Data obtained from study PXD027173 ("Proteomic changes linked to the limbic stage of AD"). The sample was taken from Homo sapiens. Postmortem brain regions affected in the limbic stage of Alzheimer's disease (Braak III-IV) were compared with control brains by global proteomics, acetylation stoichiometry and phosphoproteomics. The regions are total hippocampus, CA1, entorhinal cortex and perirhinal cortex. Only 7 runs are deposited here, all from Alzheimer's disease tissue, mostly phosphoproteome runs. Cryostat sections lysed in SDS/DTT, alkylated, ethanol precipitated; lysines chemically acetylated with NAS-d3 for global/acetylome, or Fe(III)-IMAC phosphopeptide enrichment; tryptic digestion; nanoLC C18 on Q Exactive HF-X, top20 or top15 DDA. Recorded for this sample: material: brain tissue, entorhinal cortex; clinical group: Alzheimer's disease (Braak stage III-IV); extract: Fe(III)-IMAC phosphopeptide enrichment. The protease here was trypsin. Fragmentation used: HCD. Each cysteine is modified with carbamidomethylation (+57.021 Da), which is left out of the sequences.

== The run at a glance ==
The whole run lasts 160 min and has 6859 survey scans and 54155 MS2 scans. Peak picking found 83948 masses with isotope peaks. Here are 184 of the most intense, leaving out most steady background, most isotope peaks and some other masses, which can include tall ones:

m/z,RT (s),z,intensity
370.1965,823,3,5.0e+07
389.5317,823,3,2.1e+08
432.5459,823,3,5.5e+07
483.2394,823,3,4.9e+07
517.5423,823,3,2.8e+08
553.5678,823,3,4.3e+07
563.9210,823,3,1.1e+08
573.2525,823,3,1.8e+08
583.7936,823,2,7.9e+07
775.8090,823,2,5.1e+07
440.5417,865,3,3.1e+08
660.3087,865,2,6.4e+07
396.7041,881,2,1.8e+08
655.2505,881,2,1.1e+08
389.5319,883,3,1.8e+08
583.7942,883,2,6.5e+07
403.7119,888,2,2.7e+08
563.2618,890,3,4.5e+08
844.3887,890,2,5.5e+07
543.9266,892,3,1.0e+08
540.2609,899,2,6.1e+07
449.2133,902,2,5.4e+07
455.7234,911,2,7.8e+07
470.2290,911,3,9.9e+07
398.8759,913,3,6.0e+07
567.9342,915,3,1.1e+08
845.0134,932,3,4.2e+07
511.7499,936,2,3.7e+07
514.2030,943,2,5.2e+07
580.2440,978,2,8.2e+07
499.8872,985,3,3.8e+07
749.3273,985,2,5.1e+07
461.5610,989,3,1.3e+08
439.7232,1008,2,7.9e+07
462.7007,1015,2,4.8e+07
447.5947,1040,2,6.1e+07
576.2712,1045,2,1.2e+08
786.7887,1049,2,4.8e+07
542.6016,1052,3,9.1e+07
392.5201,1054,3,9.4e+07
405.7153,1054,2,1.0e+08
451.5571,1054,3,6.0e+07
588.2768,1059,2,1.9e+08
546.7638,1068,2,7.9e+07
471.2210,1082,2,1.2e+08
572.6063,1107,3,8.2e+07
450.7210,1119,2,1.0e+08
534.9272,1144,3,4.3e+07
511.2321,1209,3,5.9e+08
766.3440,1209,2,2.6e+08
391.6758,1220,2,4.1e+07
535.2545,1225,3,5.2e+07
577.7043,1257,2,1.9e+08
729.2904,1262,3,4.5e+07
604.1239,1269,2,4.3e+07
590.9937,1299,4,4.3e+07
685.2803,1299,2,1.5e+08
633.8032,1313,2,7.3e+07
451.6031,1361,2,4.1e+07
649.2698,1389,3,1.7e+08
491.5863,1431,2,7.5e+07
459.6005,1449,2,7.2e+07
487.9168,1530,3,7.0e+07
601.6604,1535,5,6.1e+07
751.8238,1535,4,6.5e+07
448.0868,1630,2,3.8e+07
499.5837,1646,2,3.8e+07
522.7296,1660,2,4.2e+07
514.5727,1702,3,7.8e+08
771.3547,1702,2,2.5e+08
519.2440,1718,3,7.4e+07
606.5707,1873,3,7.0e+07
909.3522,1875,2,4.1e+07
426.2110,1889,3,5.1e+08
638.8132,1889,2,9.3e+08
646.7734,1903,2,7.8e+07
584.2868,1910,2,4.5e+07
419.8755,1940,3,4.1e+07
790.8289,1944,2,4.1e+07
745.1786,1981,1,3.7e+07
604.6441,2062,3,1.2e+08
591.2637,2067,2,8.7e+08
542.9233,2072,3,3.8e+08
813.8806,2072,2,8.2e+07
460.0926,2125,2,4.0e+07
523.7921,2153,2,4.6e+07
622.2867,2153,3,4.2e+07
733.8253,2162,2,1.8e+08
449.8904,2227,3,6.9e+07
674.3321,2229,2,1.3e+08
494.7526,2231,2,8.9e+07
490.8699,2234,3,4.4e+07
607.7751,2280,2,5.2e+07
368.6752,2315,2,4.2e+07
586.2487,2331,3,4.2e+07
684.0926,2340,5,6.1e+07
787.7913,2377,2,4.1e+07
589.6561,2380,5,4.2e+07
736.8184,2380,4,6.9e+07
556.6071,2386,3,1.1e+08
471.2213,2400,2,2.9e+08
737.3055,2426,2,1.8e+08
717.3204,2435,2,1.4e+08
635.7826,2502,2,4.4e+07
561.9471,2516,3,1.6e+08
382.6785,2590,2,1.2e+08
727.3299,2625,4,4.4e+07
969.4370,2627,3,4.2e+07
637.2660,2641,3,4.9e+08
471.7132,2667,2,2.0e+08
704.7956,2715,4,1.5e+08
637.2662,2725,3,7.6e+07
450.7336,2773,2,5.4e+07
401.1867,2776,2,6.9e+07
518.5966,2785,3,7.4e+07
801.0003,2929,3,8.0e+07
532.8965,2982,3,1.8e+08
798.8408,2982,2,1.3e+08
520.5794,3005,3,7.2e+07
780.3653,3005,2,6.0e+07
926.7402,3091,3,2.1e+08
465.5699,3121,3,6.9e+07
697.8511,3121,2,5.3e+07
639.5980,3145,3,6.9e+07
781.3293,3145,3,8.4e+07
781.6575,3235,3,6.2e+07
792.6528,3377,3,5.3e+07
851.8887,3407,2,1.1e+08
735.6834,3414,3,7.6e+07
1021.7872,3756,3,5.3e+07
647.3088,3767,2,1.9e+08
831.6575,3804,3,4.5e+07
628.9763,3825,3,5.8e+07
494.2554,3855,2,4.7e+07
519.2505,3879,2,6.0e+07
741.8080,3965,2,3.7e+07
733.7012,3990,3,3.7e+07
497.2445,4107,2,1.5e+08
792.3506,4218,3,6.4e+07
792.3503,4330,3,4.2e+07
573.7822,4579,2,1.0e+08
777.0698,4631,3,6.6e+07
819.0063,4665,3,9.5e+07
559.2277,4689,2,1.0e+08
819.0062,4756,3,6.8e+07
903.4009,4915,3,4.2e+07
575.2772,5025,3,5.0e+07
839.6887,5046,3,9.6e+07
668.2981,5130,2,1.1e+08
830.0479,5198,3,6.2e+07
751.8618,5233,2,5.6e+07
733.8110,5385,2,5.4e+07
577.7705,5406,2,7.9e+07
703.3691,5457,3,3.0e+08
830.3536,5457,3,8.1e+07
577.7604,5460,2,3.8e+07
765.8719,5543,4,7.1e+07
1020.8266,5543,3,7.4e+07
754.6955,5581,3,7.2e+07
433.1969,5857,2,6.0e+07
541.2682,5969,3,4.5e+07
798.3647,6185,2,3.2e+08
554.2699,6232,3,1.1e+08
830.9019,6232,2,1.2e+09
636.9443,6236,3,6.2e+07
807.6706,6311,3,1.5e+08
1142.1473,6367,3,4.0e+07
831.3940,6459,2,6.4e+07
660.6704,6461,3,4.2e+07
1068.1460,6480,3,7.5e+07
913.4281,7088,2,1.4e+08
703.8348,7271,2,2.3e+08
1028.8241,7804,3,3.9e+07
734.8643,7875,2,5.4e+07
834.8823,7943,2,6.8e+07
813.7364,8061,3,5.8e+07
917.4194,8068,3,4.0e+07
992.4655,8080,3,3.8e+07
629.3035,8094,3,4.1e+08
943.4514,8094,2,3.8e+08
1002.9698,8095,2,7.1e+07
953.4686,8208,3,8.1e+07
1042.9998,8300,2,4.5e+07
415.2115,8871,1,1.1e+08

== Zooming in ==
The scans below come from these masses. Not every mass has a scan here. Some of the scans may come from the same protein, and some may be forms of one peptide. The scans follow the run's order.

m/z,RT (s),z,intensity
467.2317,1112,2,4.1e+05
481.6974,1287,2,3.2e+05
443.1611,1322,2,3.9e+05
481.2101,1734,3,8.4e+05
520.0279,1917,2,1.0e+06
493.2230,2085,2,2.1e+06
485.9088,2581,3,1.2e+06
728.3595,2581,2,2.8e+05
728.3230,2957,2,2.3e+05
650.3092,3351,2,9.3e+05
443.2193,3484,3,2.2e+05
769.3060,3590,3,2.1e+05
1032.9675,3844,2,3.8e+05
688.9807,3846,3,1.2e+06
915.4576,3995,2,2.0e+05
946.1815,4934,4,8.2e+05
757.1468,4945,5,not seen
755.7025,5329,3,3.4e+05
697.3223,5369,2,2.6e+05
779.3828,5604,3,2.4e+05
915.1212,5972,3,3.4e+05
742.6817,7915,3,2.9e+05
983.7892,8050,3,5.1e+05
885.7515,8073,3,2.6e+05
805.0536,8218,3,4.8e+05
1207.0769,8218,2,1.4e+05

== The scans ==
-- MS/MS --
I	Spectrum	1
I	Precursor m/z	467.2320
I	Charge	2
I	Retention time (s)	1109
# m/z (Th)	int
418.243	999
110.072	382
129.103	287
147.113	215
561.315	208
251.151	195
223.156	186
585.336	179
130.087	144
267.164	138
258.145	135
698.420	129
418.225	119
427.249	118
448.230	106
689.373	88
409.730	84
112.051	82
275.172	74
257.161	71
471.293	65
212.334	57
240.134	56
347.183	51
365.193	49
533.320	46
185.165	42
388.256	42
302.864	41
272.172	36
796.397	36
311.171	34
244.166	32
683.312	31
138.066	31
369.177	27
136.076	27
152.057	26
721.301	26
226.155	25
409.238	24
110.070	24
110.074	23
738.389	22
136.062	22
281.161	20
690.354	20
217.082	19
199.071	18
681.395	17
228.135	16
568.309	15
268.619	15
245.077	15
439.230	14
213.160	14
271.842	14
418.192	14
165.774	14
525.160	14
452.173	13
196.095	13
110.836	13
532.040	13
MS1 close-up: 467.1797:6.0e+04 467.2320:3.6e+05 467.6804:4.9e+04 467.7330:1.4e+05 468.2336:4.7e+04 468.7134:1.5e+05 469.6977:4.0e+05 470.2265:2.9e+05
Putative IDs: {"HLNT[+79.9663]IQK": "confident"}
Annotated peaks:
* 147.113 = y1
* 275.172 = y2
* 388.256 = y3
* 683.312 = y5
* 796.397 = y6
* 251.151 = b2
* 365.193 = b3
* 129.103 = y1-H2O
* 130.087 = y1-NH3
* 257.161 = y2-H2O
* 258.145 = y2-NH3
* 471.293 = y4-H3PO4
* 585.336 = y5-H3PO4
* 698.420 = y6-H3PO4
* 347.183 = b3-H2O
* 448.230 = b4-H3PO4
* 561.315 = b5-H3PO4
* 281.161 = b5-H3PO4²⁺
* 689.373 = b6-H3PO4
* 223.156 = a2
* 418.243 = precursor-H3PO4²⁺
* 228.135 = internal LN
* 110.072 = imm. H

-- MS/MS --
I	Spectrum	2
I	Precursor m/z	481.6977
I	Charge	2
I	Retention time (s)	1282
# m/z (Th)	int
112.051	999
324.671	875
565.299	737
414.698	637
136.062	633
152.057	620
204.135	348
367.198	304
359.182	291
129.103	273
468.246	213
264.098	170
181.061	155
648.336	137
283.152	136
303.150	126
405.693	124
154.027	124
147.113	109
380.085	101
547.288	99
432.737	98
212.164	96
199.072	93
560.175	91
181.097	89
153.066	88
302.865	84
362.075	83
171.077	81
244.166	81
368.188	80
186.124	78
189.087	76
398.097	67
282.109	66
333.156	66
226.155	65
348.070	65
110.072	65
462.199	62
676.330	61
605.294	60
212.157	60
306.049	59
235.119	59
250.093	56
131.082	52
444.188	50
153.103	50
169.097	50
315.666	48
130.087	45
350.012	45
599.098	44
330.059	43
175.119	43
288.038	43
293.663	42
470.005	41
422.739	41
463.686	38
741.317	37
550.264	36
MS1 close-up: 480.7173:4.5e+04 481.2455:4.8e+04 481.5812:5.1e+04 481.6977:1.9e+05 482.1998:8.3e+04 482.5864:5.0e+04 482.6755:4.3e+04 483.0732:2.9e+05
Putative IDs: {"EST[+79.9663]PTYGK": "likely", "ES[+79.9663]TPTYGK": "unlikely"}
The peaks do not settle the modification site.
Annotated peaks under the best match:
* 147.113 = y1
* 204.135 = y2
* 367.198 = y3
* 468.246 = y4
* 565.299 = y5
* 283.152 = y5²⁺
* 398.097 = b3
* 129.103 = y1-H2O
* 130.087 = y1-NH3
* 186.124 = y2-H2O
* 547.288 = y5-H2O
* 648.336 = y6-H3PO4
* 324.671 = y6-H3PO4²⁺
* 368.188 = y7-H3PO4²⁺
* 199.072 = b2-H2O
* 380.085 = b3-H2O
* 189.087 = a2

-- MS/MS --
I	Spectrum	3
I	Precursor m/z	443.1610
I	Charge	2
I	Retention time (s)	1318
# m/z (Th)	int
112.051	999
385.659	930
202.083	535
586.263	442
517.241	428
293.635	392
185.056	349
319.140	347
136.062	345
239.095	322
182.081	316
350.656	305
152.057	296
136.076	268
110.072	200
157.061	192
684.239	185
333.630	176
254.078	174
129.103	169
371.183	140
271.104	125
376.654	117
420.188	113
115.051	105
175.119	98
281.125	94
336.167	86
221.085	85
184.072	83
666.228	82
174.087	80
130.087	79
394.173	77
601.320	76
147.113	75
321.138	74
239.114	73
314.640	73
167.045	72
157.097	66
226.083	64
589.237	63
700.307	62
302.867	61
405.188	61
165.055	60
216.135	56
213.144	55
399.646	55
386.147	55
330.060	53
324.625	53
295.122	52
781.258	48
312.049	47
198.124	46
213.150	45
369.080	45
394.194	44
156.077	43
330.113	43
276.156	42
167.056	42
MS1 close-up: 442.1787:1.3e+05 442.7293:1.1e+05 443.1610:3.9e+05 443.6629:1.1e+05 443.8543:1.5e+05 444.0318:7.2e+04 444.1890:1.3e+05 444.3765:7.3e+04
Putative IDs: {"SNS[+79.9663]PTHY": "confident"}
Annotated peaks:
* 182.081 = y1
* 319.140 = y2
* 420.188 = y3
* 517.241 = y4
* 684.239 = y5
* 399.646 = y6²⁺
* 202.083 = b2
* 369.080 = b3
* 586.263 = y5-H3PO4
* 666.228 = y5-H2O
* 293.635 = y5-H3PO4²⁺
* 700.307 = y6-H3PO4
* 781.258 = y6-NH3
* 350.656 = y6-H3PO4²⁺
* 184.072 = b2-H2O
* 185.056 = b2-NH3
* 271.104 = b3-H3PO4
* 174.087 = a2
* 394.173 = precursor-H3PO4²⁺
* 239.114 = internal TH
* 336.167 = internal PTH
* 110.072 = imm. H
* 136.076 = imm. Y

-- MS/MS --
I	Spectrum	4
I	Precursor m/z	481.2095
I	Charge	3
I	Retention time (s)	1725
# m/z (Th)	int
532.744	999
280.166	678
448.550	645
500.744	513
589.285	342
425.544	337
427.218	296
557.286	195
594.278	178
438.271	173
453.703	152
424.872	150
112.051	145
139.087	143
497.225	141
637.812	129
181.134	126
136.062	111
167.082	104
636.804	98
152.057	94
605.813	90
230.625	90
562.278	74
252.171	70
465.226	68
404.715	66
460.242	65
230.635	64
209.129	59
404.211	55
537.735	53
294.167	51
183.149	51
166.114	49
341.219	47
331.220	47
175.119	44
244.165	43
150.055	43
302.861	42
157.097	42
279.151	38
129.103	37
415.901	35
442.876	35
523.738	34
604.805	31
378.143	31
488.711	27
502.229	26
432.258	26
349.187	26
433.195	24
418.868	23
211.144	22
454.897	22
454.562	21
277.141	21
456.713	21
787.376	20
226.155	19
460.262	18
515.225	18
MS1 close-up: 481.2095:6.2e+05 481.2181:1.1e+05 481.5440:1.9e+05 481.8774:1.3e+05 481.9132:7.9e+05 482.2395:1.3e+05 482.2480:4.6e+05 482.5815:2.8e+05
Putative IDs: {"S[+79.9663]PLAQM[+15.9949]EEERR": "confident"}
Annotated peaks:
* 175.119 = y1
* 331.220 = y2
* 166.114 = y2²⁺
* 460.262 = y3
* 230.635 = y3²⁺
* 433.195 = y6²⁺
* 497.225 = y7²⁺
* 532.744 = y8²⁺
* 589.285 = y9²⁺
* 637.812 = y10²⁺
* 425.544 = y10³⁺
* 378.143 = b3
* 465.226 = y7-CH4SO²⁺
* 488.711 = y7-NH3²⁺
* 500.744 = y8-CH4SO²⁺
* 523.738 = y8-H2O²⁺
* 557.286 = y9-CH4SO²⁺
* 605.813 = y10-CH4SO²⁺
* 167.082 = b2-H3PO4
* 280.166 = b3-H3PO4
* 448.550 = precursor-H3PO4³⁺
* 183.149 = internal PL-CO
* 211.144 = internal PL

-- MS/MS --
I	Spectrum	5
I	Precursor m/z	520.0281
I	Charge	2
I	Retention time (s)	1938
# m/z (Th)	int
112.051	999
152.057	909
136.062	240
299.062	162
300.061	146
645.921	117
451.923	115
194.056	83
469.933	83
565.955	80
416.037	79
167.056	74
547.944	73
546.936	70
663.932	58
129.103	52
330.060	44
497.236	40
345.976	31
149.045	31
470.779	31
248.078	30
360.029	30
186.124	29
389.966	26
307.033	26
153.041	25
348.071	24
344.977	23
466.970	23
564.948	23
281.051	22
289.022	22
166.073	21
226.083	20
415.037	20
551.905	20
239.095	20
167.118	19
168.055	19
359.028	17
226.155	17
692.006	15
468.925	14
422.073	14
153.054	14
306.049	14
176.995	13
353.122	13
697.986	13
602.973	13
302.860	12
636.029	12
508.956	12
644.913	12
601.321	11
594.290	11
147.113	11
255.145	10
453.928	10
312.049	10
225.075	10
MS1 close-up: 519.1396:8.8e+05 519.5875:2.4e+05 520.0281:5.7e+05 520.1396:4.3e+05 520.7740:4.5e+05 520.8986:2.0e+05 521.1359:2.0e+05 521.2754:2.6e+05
Putative IDs: none found

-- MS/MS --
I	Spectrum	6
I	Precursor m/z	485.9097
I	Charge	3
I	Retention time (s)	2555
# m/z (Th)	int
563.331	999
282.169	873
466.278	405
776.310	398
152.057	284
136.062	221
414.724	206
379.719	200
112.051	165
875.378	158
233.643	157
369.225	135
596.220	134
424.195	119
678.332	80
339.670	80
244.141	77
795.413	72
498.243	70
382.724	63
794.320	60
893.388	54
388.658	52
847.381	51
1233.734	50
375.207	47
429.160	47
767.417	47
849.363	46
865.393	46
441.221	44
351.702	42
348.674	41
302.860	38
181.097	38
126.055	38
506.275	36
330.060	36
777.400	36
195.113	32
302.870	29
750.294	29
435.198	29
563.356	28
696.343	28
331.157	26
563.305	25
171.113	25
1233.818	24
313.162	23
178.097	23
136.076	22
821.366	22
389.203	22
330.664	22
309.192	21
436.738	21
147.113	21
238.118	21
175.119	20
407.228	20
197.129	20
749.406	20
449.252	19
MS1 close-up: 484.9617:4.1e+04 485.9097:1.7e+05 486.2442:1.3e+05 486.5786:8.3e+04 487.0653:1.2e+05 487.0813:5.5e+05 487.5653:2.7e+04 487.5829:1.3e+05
Putative IDs: {"RSS[+79.9663]QGPTVPPPPR": "probable", "RS[+79.9663]SQGPTVPPPPR": "unlikely"}
The peaks do not settle the modification site.
Annotated peaks under the best match:
* 175.119 = y1
* 369.225 = y3
* 466.278 = y4
* 233.643 = y4²⁺
* 563.331 = y5
* 282.169 = y5²⁺
* 244.141 = b2
* 596.220 = b5
* 794.320 = b7
* 893.388 = b8
* 449.252 = y4-NH3
* 313.162 = b3-H3PO4
* 441.221 = b4-H3PO4
* 498.243 = b5-H3PO4
* 696.343 = b7-H3PO4
* 776.310 = b7-H2O
* 348.674 = b7-H3PO4²⁺
* 388.658 = b7-H2O²⁺
* 795.413 = b8-H3PO4
* 875.378 = b8-H2O
* 865.393 = a8
* 195.113 = internal PP
* 197.129 = internal VP

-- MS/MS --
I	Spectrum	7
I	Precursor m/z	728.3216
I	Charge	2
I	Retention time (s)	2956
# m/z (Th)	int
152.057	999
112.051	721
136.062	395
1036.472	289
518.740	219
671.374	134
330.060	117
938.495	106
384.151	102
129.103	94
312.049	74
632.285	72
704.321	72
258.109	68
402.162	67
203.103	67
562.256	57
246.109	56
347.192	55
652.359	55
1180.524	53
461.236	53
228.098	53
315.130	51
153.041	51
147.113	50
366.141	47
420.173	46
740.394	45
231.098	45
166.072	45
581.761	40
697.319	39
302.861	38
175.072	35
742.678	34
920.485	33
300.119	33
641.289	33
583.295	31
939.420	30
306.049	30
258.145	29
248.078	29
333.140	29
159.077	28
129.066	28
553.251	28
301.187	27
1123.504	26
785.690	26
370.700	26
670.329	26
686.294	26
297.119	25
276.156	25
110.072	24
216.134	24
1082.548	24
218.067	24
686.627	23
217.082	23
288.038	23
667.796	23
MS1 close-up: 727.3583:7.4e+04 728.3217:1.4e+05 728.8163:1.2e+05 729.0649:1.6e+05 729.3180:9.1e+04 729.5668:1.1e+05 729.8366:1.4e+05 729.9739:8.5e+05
Putative IDs: {"SSTGSPTS[+79.9663]PLNAEK": "confident"}
Annotated peaks:
* 147.113 = y1
* 276.156 = y2
* 347.192 = y3
* 461.236 = y4
* 671.374 = y6
* 939.420 = y8
* 1036.472 = y9
* 518.740 = y9²⁺
* 1123.504 = y10
* 562.256 = y10²⁺
* 1180.524 = y11
* 641.289 = y12²⁺
* 175.072 = b2
* 333.140 = b4
* 420.173 = b5
* 129.103 = y1-H2O
* 258.145 = y2-H2O
* 740.394 = y7-H3PO4
* 370.700 = y7-H3PO4²⁺
* 938.495 = y9-H3PO4
* 553.251 = y10-H2O²⁺
* 1082.548 = y11-H3PO4
* 581.761 = y11-H2O²⁺
* 632.285 = y12-H2O²⁺
* 258.109 = b3-H2O
* 315.130 = b4-H2O
* 402.162 = b5-H2O
* 228.098 = internal STG-H2O
* 246.109 = internal STG

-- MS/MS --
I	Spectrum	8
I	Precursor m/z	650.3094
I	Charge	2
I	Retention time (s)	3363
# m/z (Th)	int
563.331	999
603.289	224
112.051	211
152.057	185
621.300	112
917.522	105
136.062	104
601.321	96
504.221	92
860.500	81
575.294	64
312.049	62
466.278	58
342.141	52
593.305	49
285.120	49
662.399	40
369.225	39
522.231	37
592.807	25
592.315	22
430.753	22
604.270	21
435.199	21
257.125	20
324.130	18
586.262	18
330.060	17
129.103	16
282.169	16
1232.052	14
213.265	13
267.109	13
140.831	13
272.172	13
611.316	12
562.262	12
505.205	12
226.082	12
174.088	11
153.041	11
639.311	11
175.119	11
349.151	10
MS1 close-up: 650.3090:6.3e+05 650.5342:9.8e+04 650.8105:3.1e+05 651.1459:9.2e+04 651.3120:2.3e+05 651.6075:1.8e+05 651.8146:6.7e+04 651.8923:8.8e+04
Compared with scan 6, the neutral mass is about 156.10 Da lighter. Recurring here: scan 6's y1, y3, y4 and y5.
Putative IDs: {"SS[+79.9663]QGPTVPPPPR": "possible", "S[+79.9663]SQGPTVPPPPR": "possible"}
The peaks do not settle the modification site.
Annotated peaks under the best match:
* 175.119 = y1
* 272.172 = y2
* 369.225 = y3
* 466.278 = y4
* 563.331 = y5
* 662.399 = y6
* 860.500 = y8
* 430.753 = y8²⁺
* 917.522 = y9
* 285.120 = b3-H3PO4
* 342.141 = b4-H3PO4
* 639.311 = b7-H3PO4
* 601.321 = precursor-H3PO4²⁺

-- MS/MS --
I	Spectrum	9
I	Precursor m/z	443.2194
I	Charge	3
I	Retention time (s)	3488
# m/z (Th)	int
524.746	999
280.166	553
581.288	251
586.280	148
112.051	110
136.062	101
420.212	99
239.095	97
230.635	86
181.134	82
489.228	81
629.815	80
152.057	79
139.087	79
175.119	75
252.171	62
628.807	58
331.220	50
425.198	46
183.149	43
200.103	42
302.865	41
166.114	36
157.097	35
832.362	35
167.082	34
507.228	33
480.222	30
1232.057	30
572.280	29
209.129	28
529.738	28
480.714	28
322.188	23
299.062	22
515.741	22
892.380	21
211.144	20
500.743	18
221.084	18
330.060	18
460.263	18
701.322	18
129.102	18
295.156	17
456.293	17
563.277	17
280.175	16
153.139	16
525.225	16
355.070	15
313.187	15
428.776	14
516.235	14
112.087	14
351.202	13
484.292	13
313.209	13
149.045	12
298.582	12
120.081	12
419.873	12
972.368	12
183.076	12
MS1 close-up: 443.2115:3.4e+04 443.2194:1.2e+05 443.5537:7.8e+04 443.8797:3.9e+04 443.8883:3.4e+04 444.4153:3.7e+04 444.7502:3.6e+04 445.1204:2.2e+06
Compared with scan 4, the neutral mass is about 113.97 Da lighter. Recurring here: scan 4's y1, y2, y2²⁺, y3 and y3²⁺.
Putative IDs: {"S[-18.0106]PLAQMEEERR": "probable"}
Annotated peaks:
* 175.119 = y1
* 331.220 = y2
* 166.114 = y2²⁺
* 460.263 = y3
* 230.635 = y3²⁺
* 295.156 = y4²⁺
* 425.198 = y6²⁺
* 489.228 = y7²⁺
* 524.746 = y8²⁺
* 581.288 = y9²⁺
* 629.815 = y10²⁺
* 420.212 = y10³⁺
* 167.082 = b2
* 280.166 = b3
* 351.202 = b4
* 313.209 = y2-H2O
* 572.280 = y4-NH3
* 701.322 = y5-NH3
* 832.362 = y6-NH3
* 480.222 = y7-H2O²⁺
* 480.714 = y7-NH3²⁺
* 515.741 = y8-H2O²⁺
* 516.235 = y8-NH3²⁺
* 139.087 = a2
* 252.171 = a3
* 183.149 = internal PL-CO
* 200.103 = internal AQ
* 211.144 = internal PL
* 313.187 = internal LAQ
* 112.087 = imm. R-NH3

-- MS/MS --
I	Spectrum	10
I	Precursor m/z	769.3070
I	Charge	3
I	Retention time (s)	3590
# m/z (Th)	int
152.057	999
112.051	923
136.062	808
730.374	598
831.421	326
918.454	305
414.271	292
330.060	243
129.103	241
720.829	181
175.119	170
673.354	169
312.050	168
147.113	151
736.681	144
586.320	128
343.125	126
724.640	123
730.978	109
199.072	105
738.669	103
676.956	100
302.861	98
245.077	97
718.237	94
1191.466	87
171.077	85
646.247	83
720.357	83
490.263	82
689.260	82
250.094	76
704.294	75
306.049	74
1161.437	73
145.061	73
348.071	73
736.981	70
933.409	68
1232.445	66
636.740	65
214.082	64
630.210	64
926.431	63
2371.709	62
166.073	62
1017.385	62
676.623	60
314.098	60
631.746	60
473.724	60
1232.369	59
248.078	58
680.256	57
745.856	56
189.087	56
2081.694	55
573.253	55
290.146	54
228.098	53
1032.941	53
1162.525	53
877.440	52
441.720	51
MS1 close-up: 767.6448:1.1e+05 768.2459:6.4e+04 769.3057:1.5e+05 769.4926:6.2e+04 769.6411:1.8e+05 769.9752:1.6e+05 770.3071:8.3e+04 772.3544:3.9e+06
Putative IDs: {"SGS[+79.9663]EDEMKEADESTGSGDGPIK": "probable", "S[+79.9663]GSEDEMKEADESTGSGDGPIK": "unlikely"}
The peaks do not settle the modification site.
Annotated peaks under the best match:
* 147.113 = y1
* 414.271 = y4
* 586.320 = y6
* 673.354 = y7
* 730.374 = y8
* 831.421 = y9
* 918.454 = y10
* 1162.525 = y12
* 745.856 = y15²⁺
* 933.409 = y18²⁺
* 145.061 = b2
* 630.210 = b11²⁺
* 129.103 = y1-H2O
* 573.253 = y12-NH3²⁺
* 214.082 = b3-H3PO4
* 343.125 = b4-H3PO4
* 718.237 = b7-H3PO4
* 1161.437 = b11-H3PO4
* 689.260 = b13-H3PO4²⁺

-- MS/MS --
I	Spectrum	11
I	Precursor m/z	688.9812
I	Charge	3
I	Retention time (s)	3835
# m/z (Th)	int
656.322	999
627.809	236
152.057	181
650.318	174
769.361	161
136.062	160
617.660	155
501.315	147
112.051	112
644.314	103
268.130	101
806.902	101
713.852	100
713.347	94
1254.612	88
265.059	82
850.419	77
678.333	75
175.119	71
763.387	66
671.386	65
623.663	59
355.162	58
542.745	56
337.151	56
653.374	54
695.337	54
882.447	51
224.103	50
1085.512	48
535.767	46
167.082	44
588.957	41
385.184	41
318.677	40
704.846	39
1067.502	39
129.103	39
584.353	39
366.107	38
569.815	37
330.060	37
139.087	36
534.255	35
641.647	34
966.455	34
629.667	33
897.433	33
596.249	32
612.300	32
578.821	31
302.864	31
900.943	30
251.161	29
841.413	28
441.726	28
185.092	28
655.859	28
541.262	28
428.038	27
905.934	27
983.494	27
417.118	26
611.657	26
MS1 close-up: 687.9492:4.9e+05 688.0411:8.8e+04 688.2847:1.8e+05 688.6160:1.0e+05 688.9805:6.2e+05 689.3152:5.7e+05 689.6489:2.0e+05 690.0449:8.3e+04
Putative IDs: {"S[+79.9663]PTSSVATPSSTIST[+79.9663]PTKR": "probable", "S[+79.9663]PTSSVATPSSTIS[+79.9663]TPTKR": "unlikely"}
The peaks do not settle the modification site.
Annotated peaks under the best match:
* 175.119 = y1
* 501.315 = y4
* 251.161 = y4²⁺
* 769.361 = y6
* 385.184 = y6²⁺
* 882.447 = y7
* 441.726 = y7²⁺
* 983.494 = y8
* 535.767 = y9²⁺
* 1254.612 = y11
* 627.809 = y11²⁺
* 678.333 = y12²⁺
* 713.852 = y13²⁺
* 763.387 = y14²⁺
* 806.902 = y15²⁺
* 850.419 = y16²⁺
* 900.943 = y17²⁺
* 265.059 = b2
* 366.107 = b3
* 584.353 = y5-H3PO4
* 671.386 = y6-H3PO4
* 578.821 = y11-H3PO4²⁺
* 704.846 = y13-H2O²⁺
* 841.413 = y16-H2O²⁺
* 167.082 = b2-H3PO4
* 268.130 = b3-H3PO4
* 355.162 = b4-H3PO4
* 541.262 = b6-H3PO4
* 612.300 = b7-H3PO4
* 713.347 = b8-H3PO4
* 897.433 = b10-H3PO4
* 1085.512 = b12-H3PO4
* 656.322 = precursor-H3PO4³⁺
* 185.092 = internal PS

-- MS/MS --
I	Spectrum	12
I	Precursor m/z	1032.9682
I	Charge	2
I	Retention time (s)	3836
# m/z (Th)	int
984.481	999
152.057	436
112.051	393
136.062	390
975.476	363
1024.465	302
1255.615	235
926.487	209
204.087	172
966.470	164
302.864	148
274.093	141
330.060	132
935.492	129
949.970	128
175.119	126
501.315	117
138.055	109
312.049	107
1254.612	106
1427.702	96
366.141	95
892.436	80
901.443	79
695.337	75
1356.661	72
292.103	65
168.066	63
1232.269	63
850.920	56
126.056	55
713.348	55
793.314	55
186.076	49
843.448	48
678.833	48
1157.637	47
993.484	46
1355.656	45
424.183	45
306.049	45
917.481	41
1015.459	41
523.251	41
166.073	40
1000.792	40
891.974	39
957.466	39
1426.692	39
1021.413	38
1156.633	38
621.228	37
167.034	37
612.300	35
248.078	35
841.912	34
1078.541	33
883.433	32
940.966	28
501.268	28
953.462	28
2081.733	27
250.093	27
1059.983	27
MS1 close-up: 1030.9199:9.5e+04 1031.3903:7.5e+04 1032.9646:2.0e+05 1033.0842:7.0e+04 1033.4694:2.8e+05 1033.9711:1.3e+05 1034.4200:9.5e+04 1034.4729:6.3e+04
Putative IDs: {"S[+79.9663]PTSSVATPSSTIST[+79.9663]PTKR": "possible", "S[+79.9663]PTSSVATPSSTIS[+79.9663]TPTKR": "unlikely", "S[+79.9663]PTSSVATPSST[+79.9663]ISTPTKR": "unlikely", "S[+79.9663]PTSSVATPSS[+79.9663]TISTPTKR": "unlikely"}
The peaks do not settle the modification site.
Annotated peaks under the best match:
* 175.119 = y1
* 501.315 = y4
* 1254.612 = y11
* 1355.656 = y12
* 1426.692 = y13
* 966.470 = y8-NH3
* 1156.633 = y11-H3PO4
* 841.912 = y16-NH3²⁺
* 892.436 = y17-NH3²⁺
* 621.228 = b6-H2O
* 612.300 = b7-H3PO4
* 713.348 = b8-H3PO4
* 793.314 = b8-H2O
* 1157.637 = y11-H3PO4 isotope
* 1356.661 = y12 isotope

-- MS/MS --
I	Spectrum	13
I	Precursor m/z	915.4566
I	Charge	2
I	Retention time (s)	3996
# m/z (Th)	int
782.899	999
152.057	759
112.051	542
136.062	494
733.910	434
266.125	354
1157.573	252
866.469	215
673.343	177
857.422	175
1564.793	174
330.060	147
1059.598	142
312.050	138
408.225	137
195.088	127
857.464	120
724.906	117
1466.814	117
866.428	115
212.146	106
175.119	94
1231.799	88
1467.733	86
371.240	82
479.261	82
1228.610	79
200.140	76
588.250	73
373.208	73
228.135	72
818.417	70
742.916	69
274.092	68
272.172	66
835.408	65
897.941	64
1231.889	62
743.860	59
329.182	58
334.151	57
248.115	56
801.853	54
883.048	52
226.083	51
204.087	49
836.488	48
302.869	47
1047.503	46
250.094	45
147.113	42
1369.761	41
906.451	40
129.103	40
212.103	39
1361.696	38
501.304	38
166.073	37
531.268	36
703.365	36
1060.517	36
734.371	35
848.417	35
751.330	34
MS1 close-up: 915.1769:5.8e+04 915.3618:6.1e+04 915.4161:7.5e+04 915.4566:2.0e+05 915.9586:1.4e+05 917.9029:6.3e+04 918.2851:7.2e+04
Putative IDs: {"GHAPPAAAPGPAPLSS[+79.9663]PVR": "likely", "GHAPPAAAPGPAPLS[+79.9663]SPVR": "unlikely"}
The peaks do not settle the modification site.
Annotated peaks under the best match:
* 175.119 = y1
* 371.240 = y3
* 835.408 = y7
* 906.451 = y8
* 1060.517 = y10
* 1157.573 = y11
* 1228.610 = y12
* 1467.733 = y15
* 734.371 = y15²⁺
* 1564.793 = y16
* 782.899 = y16²⁺
* 818.417 = y17²⁺
* 195.088 = b2
* 266.125 = b3
* 531.268 = b6
* 673.343 = b8
* 1059.598 = y11-H3PO4
* 1369.761 = y15-H3PO4
* 1466.814 = y16-H3PO4
* 733.910 = y16-H3PO4²⁺
* 248.115 = b3-H2O
* 1361.696 = b16-H3PO4
* 866.469 = precursor-H3PO4²⁺
* 408.225 = internal PPAAA

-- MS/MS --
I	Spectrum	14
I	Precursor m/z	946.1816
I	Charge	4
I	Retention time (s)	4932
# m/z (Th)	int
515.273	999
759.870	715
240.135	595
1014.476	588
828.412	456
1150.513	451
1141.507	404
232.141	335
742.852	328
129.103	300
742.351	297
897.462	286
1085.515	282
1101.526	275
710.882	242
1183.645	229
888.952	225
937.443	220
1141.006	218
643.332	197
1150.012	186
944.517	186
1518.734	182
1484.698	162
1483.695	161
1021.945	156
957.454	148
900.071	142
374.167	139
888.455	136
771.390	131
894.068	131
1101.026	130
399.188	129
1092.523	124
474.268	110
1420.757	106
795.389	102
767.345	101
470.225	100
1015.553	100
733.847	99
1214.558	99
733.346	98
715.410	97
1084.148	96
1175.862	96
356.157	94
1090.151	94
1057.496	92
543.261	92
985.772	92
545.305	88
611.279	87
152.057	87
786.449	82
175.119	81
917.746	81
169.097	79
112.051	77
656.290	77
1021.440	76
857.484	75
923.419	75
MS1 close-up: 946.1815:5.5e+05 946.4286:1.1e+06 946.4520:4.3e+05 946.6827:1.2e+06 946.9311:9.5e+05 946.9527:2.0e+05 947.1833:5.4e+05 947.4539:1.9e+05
Putative IDs: {"EKPTDTEGLEGS[+79.9663]PEKHEPSAVPATEAGEGQQPWGR": "possible", "EKPTDT[+79.9663]EGLEGSPEKHEPSAVPATEAGEGQQPWGR": "unlikely", "EKPT[+79.9663]DTEGLEGSPEKHEPSAVPATEAGEGQQPWGR": "unlikely"}
The peaks do not settle the modification site.
Annotated peaks under the best match:
* 175.119 = y1
* 232.141 = y2
* 515.273 = y4
* 643.332 = y5
* 771.390 = y6
* 828.412 = y7
* 957.454 = y8
* 1014.476 = y9
* 1085.515 = y10
* 543.261 = y10²⁺
* 1214.558 = y11
* 1483.695 = y14
* 742.351 = y14²⁺
* 1021.440 = b18²⁺
* 1150.012 = b21²⁺
* 923.419 = b26³⁺
* 470.225 = y8-H2O²⁺
* 733.346 = y14-H2O²⁺
* 240.135 = b2-H2O
* 169.097 = b3-H2O²⁺
* 1101.026 = b21-H3PO4²⁺
* 1141.006 = b21-H2O²⁺
* 1141.507 = b21-NH3²⁺
* 399.188 = internal PATE
* 733.847 = y14-H2O²⁺ isotope
* 742.852 = y14²⁺ isotope
* 1021.945 = b18²⁺ isotope
* 1101.526 = b21-H3PO4²⁺ isotope
* 1150.513 = b21²⁺ isotope
* 1484.698 = y14 isotope

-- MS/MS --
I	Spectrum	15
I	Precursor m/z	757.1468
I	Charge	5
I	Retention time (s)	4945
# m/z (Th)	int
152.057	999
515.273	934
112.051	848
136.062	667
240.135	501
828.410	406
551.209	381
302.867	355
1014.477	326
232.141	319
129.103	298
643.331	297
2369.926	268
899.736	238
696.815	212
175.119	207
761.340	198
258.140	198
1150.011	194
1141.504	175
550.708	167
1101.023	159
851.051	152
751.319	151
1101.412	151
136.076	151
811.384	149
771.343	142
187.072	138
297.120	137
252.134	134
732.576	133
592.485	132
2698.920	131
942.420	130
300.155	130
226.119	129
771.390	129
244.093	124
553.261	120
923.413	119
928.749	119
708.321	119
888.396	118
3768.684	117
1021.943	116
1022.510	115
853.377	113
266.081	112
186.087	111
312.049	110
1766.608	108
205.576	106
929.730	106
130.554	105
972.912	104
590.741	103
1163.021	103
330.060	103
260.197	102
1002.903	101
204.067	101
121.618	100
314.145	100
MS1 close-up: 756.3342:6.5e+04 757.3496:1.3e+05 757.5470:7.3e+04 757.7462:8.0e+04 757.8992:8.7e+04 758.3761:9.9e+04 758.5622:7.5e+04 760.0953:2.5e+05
Putative IDs: {"EKPTDT[+79.9663]EGLEGSPEKHEPSAVPATEAGEGQQPWGR": "possible", "EKPT[+79.9663]DTEGLEGSPEKHEPSAVPATEAGEGQQPWGR": "unlikely", "EKPTDTEGLEGS[+79.9663]PEKHEPSAVPATEAGEGQQPWGR": "unlikely"}
The peaks do not settle the modification site.
Annotated peaks under the best match:
* 175.119 = y1
* 232.141 = y2
* 515.273 = y4
* 643.331 = y5
* 771.390 = y6
* 828.410 = y7
* 1014.477 = y9
* 590.741 = b10²⁺
* 972.912 = b17²⁺
* 1150.011 = b21²⁺
* 899.736 = b25³⁺
* 923.413 = b26³⁺
* 942.420 = b27³⁺
* 811.384 = y7-NH3
* 240.135 = b2-H2O
* 553.261 = b5-H2O
* 1101.023 = b21-H3PO4²⁺
* 1141.504 = b21-NH3²⁺
* 244.093 = internal GEG
* 300.155 = internal EGL
* 314.145 = internal GQQ

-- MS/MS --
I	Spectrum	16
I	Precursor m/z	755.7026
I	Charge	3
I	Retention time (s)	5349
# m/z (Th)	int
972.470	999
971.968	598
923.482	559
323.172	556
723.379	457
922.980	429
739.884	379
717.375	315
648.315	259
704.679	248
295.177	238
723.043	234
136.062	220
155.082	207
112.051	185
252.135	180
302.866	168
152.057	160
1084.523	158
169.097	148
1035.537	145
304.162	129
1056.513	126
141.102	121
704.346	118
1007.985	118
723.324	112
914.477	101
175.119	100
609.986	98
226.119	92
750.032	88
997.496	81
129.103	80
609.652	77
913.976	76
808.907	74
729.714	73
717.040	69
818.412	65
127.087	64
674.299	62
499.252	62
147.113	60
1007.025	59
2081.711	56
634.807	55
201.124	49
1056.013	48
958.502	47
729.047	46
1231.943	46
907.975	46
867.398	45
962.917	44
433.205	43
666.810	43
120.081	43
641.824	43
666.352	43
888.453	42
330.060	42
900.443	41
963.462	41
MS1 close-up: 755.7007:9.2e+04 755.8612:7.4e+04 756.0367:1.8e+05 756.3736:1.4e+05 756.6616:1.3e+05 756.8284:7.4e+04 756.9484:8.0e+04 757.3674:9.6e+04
Putative IDs: {"PGPAPLSS[+79.9663]PVREPPQLEEER": "likely", "PGPAPLS[+79.9663]SPVREPPQLEEER": "unlikely"}
The peaks do not settle the modification site.
Annotated peaks under the best match:
* 175.119 = y1
* 304.162 = y2
* 433.205 = y3
* 900.443 = y7
* 997.496 = y8
* 499.252 = y8²⁺
* 641.824 = y10²⁺
* 739.884 = y12²⁺
* 971.968 = y16²⁺
* 1056.013 = y18²⁺
* 704.346 = y18³⁺
* 1084.523 = y19²⁺
* 155.082 = b2
* 252.135 = b3
* 323.172 = b4
* 634.807 = b12²⁺
* 922.980 = y16-H3PO4²⁺
* 963.462 = y16-NH3²⁺
* 958.502 = y17-H3PO4²⁺
* 1007.025 = y18-H3PO4²⁺
* 1035.537 = y19-H3PO4²⁺
* 972.470 = b18-H2O²⁺
* 127.087 = a2
* 295.177 = a4
* 723.043 = precursor-H3PO4³⁺
* 750.032 = precursor-NH3³⁺
* 141.102 = internal PA-CO
* 169.097 = internal PA
* 201.124 = internal LS
* 226.119 = internal PQ
* 704.679 = y18³⁺ isotope
* 723.379 = precursor-H3PO4³⁺ isotope
* 923.482 = y16-H3PO4²⁺ isotope

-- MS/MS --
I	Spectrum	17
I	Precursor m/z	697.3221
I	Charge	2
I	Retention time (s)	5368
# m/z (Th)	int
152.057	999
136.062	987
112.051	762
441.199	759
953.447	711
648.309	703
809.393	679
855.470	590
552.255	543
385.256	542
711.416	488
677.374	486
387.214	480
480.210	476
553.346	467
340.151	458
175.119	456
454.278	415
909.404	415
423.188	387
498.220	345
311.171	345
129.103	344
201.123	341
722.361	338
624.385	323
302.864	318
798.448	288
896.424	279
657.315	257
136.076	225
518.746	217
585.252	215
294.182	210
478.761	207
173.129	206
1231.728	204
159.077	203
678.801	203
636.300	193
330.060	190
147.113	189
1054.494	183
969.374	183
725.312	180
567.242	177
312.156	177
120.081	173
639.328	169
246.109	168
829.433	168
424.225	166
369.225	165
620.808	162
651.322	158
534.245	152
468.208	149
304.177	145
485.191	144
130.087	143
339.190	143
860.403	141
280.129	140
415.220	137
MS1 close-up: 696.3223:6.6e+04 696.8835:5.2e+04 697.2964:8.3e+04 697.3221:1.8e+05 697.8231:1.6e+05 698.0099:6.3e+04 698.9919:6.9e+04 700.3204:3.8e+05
Putative IDs: {"[-17.0265]-QEVTGSSAVS[+79.9663]PIR": "confident"}
Annotated peaks:
* 175.119 = y1
* 385.256 = y3
* 552.255 = y4
* 651.322 = y5
* 722.361 = y6
* 809.393 = y7
* 896.424 = y8
* 953.447 = y9
* 1054.494 = y10
* 340.151 = b3
* 441.199 = b4
* 498.220 = b5
* 585.252 = b6
* 454.278 = y4-H3PO4
* 534.245 = y4-H2O
* 553.346 = y5-H3PO4
* 624.385 = y6-H3PO4
* 711.416 = y7-H3PO4
* 798.448 = y8-H3PO4
* 855.470 = y9-H3PO4
* 478.761 = y10-H3PO4²⁺
* 518.746 = y10-H2O²⁺
* 423.188 = b4-H2O
* 480.210 = b5-H2O
* 567.242 = b6-H2O
* 725.312 = b8-H2O
* 312.156 = a3
* 159.077 = internal TG
* 173.129 = internal VT-CO
* 201.123 = internal VT
* 246.109 = internal TGS

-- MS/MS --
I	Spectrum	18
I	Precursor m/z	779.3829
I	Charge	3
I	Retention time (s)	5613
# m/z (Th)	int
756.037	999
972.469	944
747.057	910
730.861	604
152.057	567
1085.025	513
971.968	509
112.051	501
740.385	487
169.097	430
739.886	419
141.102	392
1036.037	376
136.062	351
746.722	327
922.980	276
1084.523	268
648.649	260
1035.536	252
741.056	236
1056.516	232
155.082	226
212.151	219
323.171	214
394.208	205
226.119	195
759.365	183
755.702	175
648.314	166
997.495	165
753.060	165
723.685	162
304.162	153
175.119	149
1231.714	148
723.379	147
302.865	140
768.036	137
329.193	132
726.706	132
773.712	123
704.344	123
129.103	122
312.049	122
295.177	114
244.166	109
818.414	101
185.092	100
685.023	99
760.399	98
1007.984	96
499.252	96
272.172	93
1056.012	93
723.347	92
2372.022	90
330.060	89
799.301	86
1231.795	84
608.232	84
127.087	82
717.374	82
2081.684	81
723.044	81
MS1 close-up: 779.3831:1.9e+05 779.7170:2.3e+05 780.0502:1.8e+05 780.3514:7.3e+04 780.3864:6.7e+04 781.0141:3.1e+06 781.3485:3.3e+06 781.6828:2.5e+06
Putative IDs: {"APGPAPLSS[+79.9663]PVREPPQLEEER": "possible", "APGPAPLS[+79.9663]SPVREPPQLEEER": "unlikely"}
The peaks do not settle the modification site.
Annotated peaks under the best match:
* 175.119 = y1
* 304.162 = y2
* 997.495 = y8
* 499.252 = y8²⁺
* 739.886 = y12²⁺
* 971.968 = y16²⁺
* 1056.012 = y18²⁺
* 704.344 = y18³⁺
* 1084.523 = y19²⁺
* 723.347 = y19³⁺
* 755.702 = y20³⁺
* 169.097 = b2
* 226.119 = b3
* 323.171 = b4
* 394.208 = b5
* 922.980 = y16-H3PO4²⁺
* 1035.536 = y19-H3PO4²⁺
* 760.399 = b9-H3PO4
* 1007.984 = b19-H2O²⁺
* 141.102 = a2
* 295.177 = a4
* 746.722 = precursor-H3PO4³⁺
* 773.712 = precursor-NH3³⁺
* 723.685 = y19³⁺ isotope
* 740.385 = y12²⁺ isotope
* 972.469 = y16²⁺ isotope
* 1036.037 = y19-H3PO4²⁺ isotope
* 1056.516 = y18²⁺ isotope
* 1085.025 = y19²⁺ isotope

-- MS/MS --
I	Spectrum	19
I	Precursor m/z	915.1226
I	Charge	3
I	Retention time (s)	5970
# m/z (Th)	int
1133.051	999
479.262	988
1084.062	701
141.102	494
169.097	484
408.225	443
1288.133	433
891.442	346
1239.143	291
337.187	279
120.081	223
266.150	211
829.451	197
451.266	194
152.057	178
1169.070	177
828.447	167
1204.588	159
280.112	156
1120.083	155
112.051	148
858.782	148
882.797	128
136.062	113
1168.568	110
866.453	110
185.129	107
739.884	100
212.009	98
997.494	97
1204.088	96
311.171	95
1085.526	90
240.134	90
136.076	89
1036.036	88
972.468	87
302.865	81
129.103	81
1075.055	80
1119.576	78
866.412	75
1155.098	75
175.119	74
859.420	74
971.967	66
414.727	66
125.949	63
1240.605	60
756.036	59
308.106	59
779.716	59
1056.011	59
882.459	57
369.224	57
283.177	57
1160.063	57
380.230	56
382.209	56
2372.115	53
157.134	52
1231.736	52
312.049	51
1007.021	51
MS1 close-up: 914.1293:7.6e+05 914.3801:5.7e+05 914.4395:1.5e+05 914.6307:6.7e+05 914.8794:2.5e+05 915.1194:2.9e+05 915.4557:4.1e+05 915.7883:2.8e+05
Putative IDs: {"APPAAAPGPAPLSS[+79.9663]PVREPPQLEEER": "likely", "APPAAAPGPAPLS[+79.9663]SPVREPPQLEEER": "unlikely"}
The peaks do not settle the modification site.
Annotated peaks under the best match:
* 175.119 = y1
* 997.494 = y8
* 739.884 = y12²⁺
* 971.967 = y16²⁺
* 1056.011 = y18²⁺
* 1133.051 = y20²⁺
* 1168.568 = y21²⁺
* 1204.088 = y22²⁺
* 1288.133 = y24²⁺
* 891.442 = y25³⁺
* 169.097 = b2
* 266.150 = b3
* 337.187 = b4
* 408.225 = b5
* 479.262 = b6
* 1007.021 = y18-H3PO4²⁺
* 1084.062 = y20-H3PO4²⁺
* 1119.576 = y21-H3PO4²⁺
* 1160.063 = y21-NH3²⁺
* 1155.098 = y22-H3PO4²⁺
* 1239.143 = y24-H3PO4²⁺
* 141.102 = a2
* 380.230 = a5
* 451.266 = a6
* 882.459 = precursor-H3PO4³⁺
* 240.134 = internal PAA
* 311.171 = internal PAAA
* 882.797 = precursor-H3PO4³⁺ isotope
* 972.468 = y16²⁺ isotope
* 1120.083 = y21-H3PO4²⁺ isotope
* 1169.070 = y21²⁺ isotope
* 1204.588 = y22²⁺ isotope

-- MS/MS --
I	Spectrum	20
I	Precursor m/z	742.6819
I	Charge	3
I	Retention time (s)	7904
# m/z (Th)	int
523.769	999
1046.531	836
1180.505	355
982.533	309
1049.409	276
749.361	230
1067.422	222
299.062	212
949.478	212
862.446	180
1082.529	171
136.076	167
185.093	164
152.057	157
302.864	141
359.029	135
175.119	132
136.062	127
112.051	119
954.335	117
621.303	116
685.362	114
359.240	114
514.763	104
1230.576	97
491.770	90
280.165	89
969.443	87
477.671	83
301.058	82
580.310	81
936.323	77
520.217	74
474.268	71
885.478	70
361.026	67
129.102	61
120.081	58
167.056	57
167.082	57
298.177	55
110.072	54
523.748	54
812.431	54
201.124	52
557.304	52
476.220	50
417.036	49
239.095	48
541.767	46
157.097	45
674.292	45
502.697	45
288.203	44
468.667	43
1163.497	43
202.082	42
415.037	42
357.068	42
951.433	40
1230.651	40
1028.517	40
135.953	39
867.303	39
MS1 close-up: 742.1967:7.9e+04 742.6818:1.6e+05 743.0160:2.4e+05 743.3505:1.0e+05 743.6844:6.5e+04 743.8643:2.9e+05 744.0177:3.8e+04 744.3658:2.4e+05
Putative IDs: {"SNS[+79.9663]PTHYSLLPSLQM[+15.9949]DALR": "probable", "SNSPT[+79.9663]HYSLLPSLQM[+15.9949]DALR": "unlikely"}
The peaks do not settle the modification site.
Annotated peaks under the best match:
* 175.119 = y1
* 288.203 = y2
* 359.240 = y3
* 474.268 = y4
* 621.303 = y5
* 749.361 = y6
* 862.446 = y7
* 949.478 = y8
* 1046.531 = y9
* 523.769 = y9²⁺
* 580.310 = y10²⁺
* 202.082 = b2
* 867.303 = b7
* 954.335 = b8
* 477.671 = b8²⁺
* 1067.422 = b9
* 1180.505 = b10
* 557.304 = y5-CH4SO
* 685.362 = y6-CH4SO
* 885.478 = y8-CH4SO
* 982.533 = y9-CH4SO
* 1028.517 = y9-H2O
* 491.770 = y9-CH4SO²⁺
* 514.763 = y9-H2O²⁺
* 936.323 = b8-H2O
* 468.667 = b8-H2O²⁺
* 969.443 = b9-H3PO4
* 1049.409 = b9-H2O
* 1082.529 = b10-H3PO4
* 541.767 = b10-H3PO4²⁺
* 157.097 = internal PS-CO
* 167.082 = internal PS-H2O
* 185.093 = internal PS
* 201.124 = internal SL
* 280.165 = internal LPS-H2O
* 298.177 = internal LPS
* 476.220 = internal SLQM[+15.9949]
* 110.072 = imm. H
* 136.076 = imm. Y

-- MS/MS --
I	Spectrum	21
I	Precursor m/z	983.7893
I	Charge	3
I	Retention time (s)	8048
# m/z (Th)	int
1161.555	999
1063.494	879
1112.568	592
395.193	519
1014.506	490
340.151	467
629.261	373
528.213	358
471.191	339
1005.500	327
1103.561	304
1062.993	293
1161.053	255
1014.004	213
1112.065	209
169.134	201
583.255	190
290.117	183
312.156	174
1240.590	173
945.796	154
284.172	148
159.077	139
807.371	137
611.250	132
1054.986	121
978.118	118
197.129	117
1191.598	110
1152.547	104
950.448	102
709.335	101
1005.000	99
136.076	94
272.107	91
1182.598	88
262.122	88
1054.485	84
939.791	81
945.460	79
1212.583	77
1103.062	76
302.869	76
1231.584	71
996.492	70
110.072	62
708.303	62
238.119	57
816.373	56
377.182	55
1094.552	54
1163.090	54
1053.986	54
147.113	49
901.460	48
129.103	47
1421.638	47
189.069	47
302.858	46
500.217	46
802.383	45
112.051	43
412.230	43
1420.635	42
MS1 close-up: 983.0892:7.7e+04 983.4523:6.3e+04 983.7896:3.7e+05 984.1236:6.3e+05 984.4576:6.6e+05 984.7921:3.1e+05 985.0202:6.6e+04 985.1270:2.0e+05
Putative IDs: {"[-17.0265]-QDIMGTPVPETTLYHTFQQSS[+79.9663]LQHK": "possible", "[-17.0265]-QDIMGTPVPETTLYHTFQQS[+79.9663]SLQHK": "possible", "[-17.0265]-QDIMGTPVPETTLYHT[+79.9663]FQQSSLQHK": "unlikely"}
The peaks do not settle the modification site.
Annotated peaks under the best match:
* 147.113 = y1
* 284.172 = y2
* 412.230 = y3
* 1420.635 = y11
* 1062.993 = y17²⁺
* 1161.053 = y19²⁺
* 340.151 = b3
* 471.191 = b4
* 528.213 = b5
* 629.261 = b6
* 129.103 = y1-H2O
* 583.255 = y9-NH3²⁺
* 1014.004 = y17-H3PO4²⁺
* 1053.986 = y17-H2O²⁺
* 1054.485 = y17-NH3²⁺
* 1112.065 = y19-H3PO4²⁺
* 1152.547 = y19-NH3²⁺
* 1231.584 = y21-NH3²⁺
* 611.250 = b6-H2O
* 708.303 = b7-H2O
* 807.371 = b8-H2O
* 312.156 = a3
* 500.217 = a5
* 978.118 = precursor-NH3³⁺
* 272.107 = internal MGT-H2O
* 290.117 = internal MGT
* 377.182 = internal TFQ
* 110.072 = imm. H
* 136.076 = imm. Y
* 1014.506 = y17-H3PO4²⁺ isotope
* 1054.986 = y17-NH3²⁺ isotope
* 1421.638 = y11 isotope

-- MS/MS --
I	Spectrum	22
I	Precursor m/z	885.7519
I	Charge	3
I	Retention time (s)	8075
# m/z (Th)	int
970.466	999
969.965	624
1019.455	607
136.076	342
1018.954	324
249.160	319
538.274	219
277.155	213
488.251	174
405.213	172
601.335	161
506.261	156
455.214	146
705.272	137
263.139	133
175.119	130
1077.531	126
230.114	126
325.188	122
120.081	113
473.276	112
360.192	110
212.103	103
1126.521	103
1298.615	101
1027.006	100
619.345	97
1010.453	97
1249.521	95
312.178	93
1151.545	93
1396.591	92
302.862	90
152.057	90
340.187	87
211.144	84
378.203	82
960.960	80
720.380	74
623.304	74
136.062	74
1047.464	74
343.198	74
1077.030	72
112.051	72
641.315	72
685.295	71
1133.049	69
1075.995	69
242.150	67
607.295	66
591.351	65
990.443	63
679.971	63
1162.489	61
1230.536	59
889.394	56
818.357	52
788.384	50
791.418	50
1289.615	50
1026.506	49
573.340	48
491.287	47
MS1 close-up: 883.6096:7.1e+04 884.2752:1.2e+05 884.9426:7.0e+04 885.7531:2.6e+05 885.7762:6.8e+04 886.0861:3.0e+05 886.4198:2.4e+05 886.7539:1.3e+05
Putative IDs: {"YLQTLPLEDSVFSDSAAIS[+79.9663]PEHR": "confident"}
Annotated peaks:
* 175.119 = y1
* 312.178 = y2
* 538.274 = y4
* 705.272 = y5
* 818.357 = y6
* 889.394 = y7
* 1047.464 = y9
* 1162.489 = y10
* 1249.521 = y11
* 1396.591 = y12
* 1018.954 = y18²⁺
* 277.155 = b2
* 405.213 = b3
* 506.261 = b4
* 619.345 = b5
* 607.295 = y5-H3PO4
* 720.380 = y6-H3PO4
* 791.418 = y7-H3PO4
* 1151.545 = y11-H3PO4
* 1298.615 = y12-H3PO4
* 969.965 = y18-H3PO4²⁺
* 1026.506 = y19-H3PO4²⁺
* 1077.030 = y20-H3PO4²⁺
* 488.251 = b4-H2O
* 601.335 = b5-H2O
* 249.160 = a2
* 591.351 = a5
* 211.144 = internal LP
* 212.103 = internal QT-H2O
* 230.114 = internal QT
* 242.150 = internal LQ
* 325.188 = internal LQT-H2O
* 340.187 = internal PLE
* 343.198 = internal LQT
* 455.214 = internal PLED
* 641.315 = internal PLEDSV
* 120.081 = imm. F
* 136.076 = imm. Y
* 970.466 = y18-H3PO4²⁺ isotope
* 1019.455 = y18²⁺ isotope
* 1027.006 = y19-H3PO4²⁺ isotope
* 1077.531 = y20-H3PO4²⁺ isotope

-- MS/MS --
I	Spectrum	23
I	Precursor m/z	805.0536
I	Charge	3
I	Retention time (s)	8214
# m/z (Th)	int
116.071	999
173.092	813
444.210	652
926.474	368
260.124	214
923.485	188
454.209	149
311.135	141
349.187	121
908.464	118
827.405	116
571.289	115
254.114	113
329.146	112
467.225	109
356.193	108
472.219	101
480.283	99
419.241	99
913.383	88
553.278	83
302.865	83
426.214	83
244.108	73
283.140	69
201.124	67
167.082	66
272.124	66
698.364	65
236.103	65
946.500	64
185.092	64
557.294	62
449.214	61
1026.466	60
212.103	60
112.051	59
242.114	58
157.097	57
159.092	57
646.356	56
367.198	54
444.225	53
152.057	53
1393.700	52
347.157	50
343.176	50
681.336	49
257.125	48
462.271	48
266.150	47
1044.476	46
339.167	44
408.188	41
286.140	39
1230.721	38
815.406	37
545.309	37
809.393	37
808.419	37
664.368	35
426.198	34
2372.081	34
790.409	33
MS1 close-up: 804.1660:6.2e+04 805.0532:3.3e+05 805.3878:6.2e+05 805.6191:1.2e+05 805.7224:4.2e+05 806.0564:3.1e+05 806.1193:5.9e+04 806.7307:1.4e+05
Putative IDs: {"EVGWVQQVPNATT[+79.9663]PPATLPSSGP": "probable", "EVGWVQQVPNAT[+79.9663]TPPATLPSSGP": "unlikely"}
The peaks do not settle the modification site.
Annotated peaks under the best match:
* 116.071 = y1
* 173.092 = y2
* 260.124 = y3
* 347.157 = y4
* 444.210 = y5
* 557.294 = y6
* 923.485 = y10
* 286.140 = b3
* 472.219 = b4
* 571.289 = b5
* 827.405 = b7
* 926.474 = b8
* 242.114 = y3-H2O
* 329.146 = y4-H2O
* 426.198 = y5-H2O
* 808.419 = y9-H2O
* 454.209 = b4-H2O
* 553.278 = b5-H2O
* 681.336 = b6-H2O
* 809.393 = b7-H2O
* 908.464 = b8-H2O
* 201.124 = a2
* 444.225 = a4
* 157.097 = internal VG
* 167.082 = internal PS-H2O
* 185.092 = internal PS
* 212.103 = internal PN
* 244.108 = internal GW
* 254.114 = internal PSS-H2O
* 257.125 = internal QQ
* 266.150 = internal PPA
* 272.124 = internal PSS
* 283.140 = internal PNA
* 343.176 = internal VGW
* 356.193 = internal VQQ
* 367.198 = internal PPAT
* 480.283 = internal PPATL
* 159.092 = imm. W

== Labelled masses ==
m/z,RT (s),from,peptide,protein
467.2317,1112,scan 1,HLNT[+79.9663]IQK,TAOK1
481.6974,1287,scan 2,EST[+79.9663]PTYGK (site uncertain),CNKSR2
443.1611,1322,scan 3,SNS[+79.9663]PTHY,CNKSR2
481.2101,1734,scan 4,S[+79.9663]PLAQM[+15.9949]EEERR,SEPTIN7
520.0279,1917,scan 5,unknown,-
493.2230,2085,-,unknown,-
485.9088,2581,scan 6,RSS[+79.9663]QGPTVPPPPR (site uncertain),TMEM163
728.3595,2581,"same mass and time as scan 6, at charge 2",RSS[+79.9663]QGPTVPPPPR (site uncertain),TMEM163
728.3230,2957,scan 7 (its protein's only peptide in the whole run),SSTGSPTS[+79.9663]PLNAEK,MYLK (rests on one peptide)
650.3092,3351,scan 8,SS[+79.9663]QGPTVPPPPR (site uncertain),TMEM163
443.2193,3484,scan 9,S[-18.0106]PLAQMEEERR,SEPTIN7
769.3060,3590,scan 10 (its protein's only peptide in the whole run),SGS[+79.9663]EDEMKEADESTGSGDGPIK (site uncertain),CLGN (rests on one peptide)
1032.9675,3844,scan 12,S[+79.9663]PTSSVATPSSTIST[+79.9663]PTKR (site uncertain),CNKSR2
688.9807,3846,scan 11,S[+79.9663]PTSSVATPSSTIST[+79.9663]PTKR (site uncertain),CNKSR2
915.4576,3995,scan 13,GHAPPAAAPGPAPLSS[+79.9663]PVR (site uncertain),TMEM163
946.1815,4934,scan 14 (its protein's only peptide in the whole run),EKPTDTEGLEGS[+79.9663]PEKHEPSAVPATEAGEGQQPWGR (site uncertain),PPP1R12B (rests on one peptide)
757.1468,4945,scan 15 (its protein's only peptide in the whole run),EKPTDT[+79.9663]EGLEGSPEKHEPSAVPATEAGEGQQPWGR (site uncertain),PPP1R12B (rests on one peptide)
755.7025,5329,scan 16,PGPAPLSS[+79.9663]PVREPPQLEEER (site uncertain),TMEM163
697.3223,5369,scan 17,[-17.0265]-QEVTGSSAVS[+79.9663]PIR,CNKSR2
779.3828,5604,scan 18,APGPAPLSS[+79.9663]PVREPPQLEEER (site uncertain),TMEM163
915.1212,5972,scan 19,APPAAAPGPAPLSS[+79.9663]PVREPPQLEEER (site uncertain),TMEM163
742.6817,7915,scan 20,SNS[+79.9663]PTHYSLLPSLQM[+15.9949]DALR (site uncertain),CNKSR2
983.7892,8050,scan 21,[-17.0265]-QDIMGTPVPETTLYHTFQQSS[+79.9663]LQHK (site uncertain),CNKSR2
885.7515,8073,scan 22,YLQTLPLEDSVFSDSAAIS[+79.9663]PEHR,CNKSR2
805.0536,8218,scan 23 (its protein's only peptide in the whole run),EVGWVQQVPNATT[+79.9663]PPATLPSSGP (site uncertain),CYGB (rests on one peptide)
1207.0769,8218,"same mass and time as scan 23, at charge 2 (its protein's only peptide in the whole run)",EVGWVQQVPNATT[+79.9663]PPATLPSSGP (site uncertain),CYGB (rests on one peptide)

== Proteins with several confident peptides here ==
- Scans 2, 3, 11, 12, 17, 20, 21 and 22: 7 peptides of Connector enhancer of kinase suppressor of ras 2 (CNKSR2, Q8WXI2). These scans cover residues 325-343, 429-436, 503-546, 747-759 and 783-805 of its 1034 residues.
- Scans 6, 8, 13, 16, 18 and 19: 6 peptides of Transmembrane protein 163 (TMEM163, Q8TC26). These scans cover residues 10-50 of its 289 residues.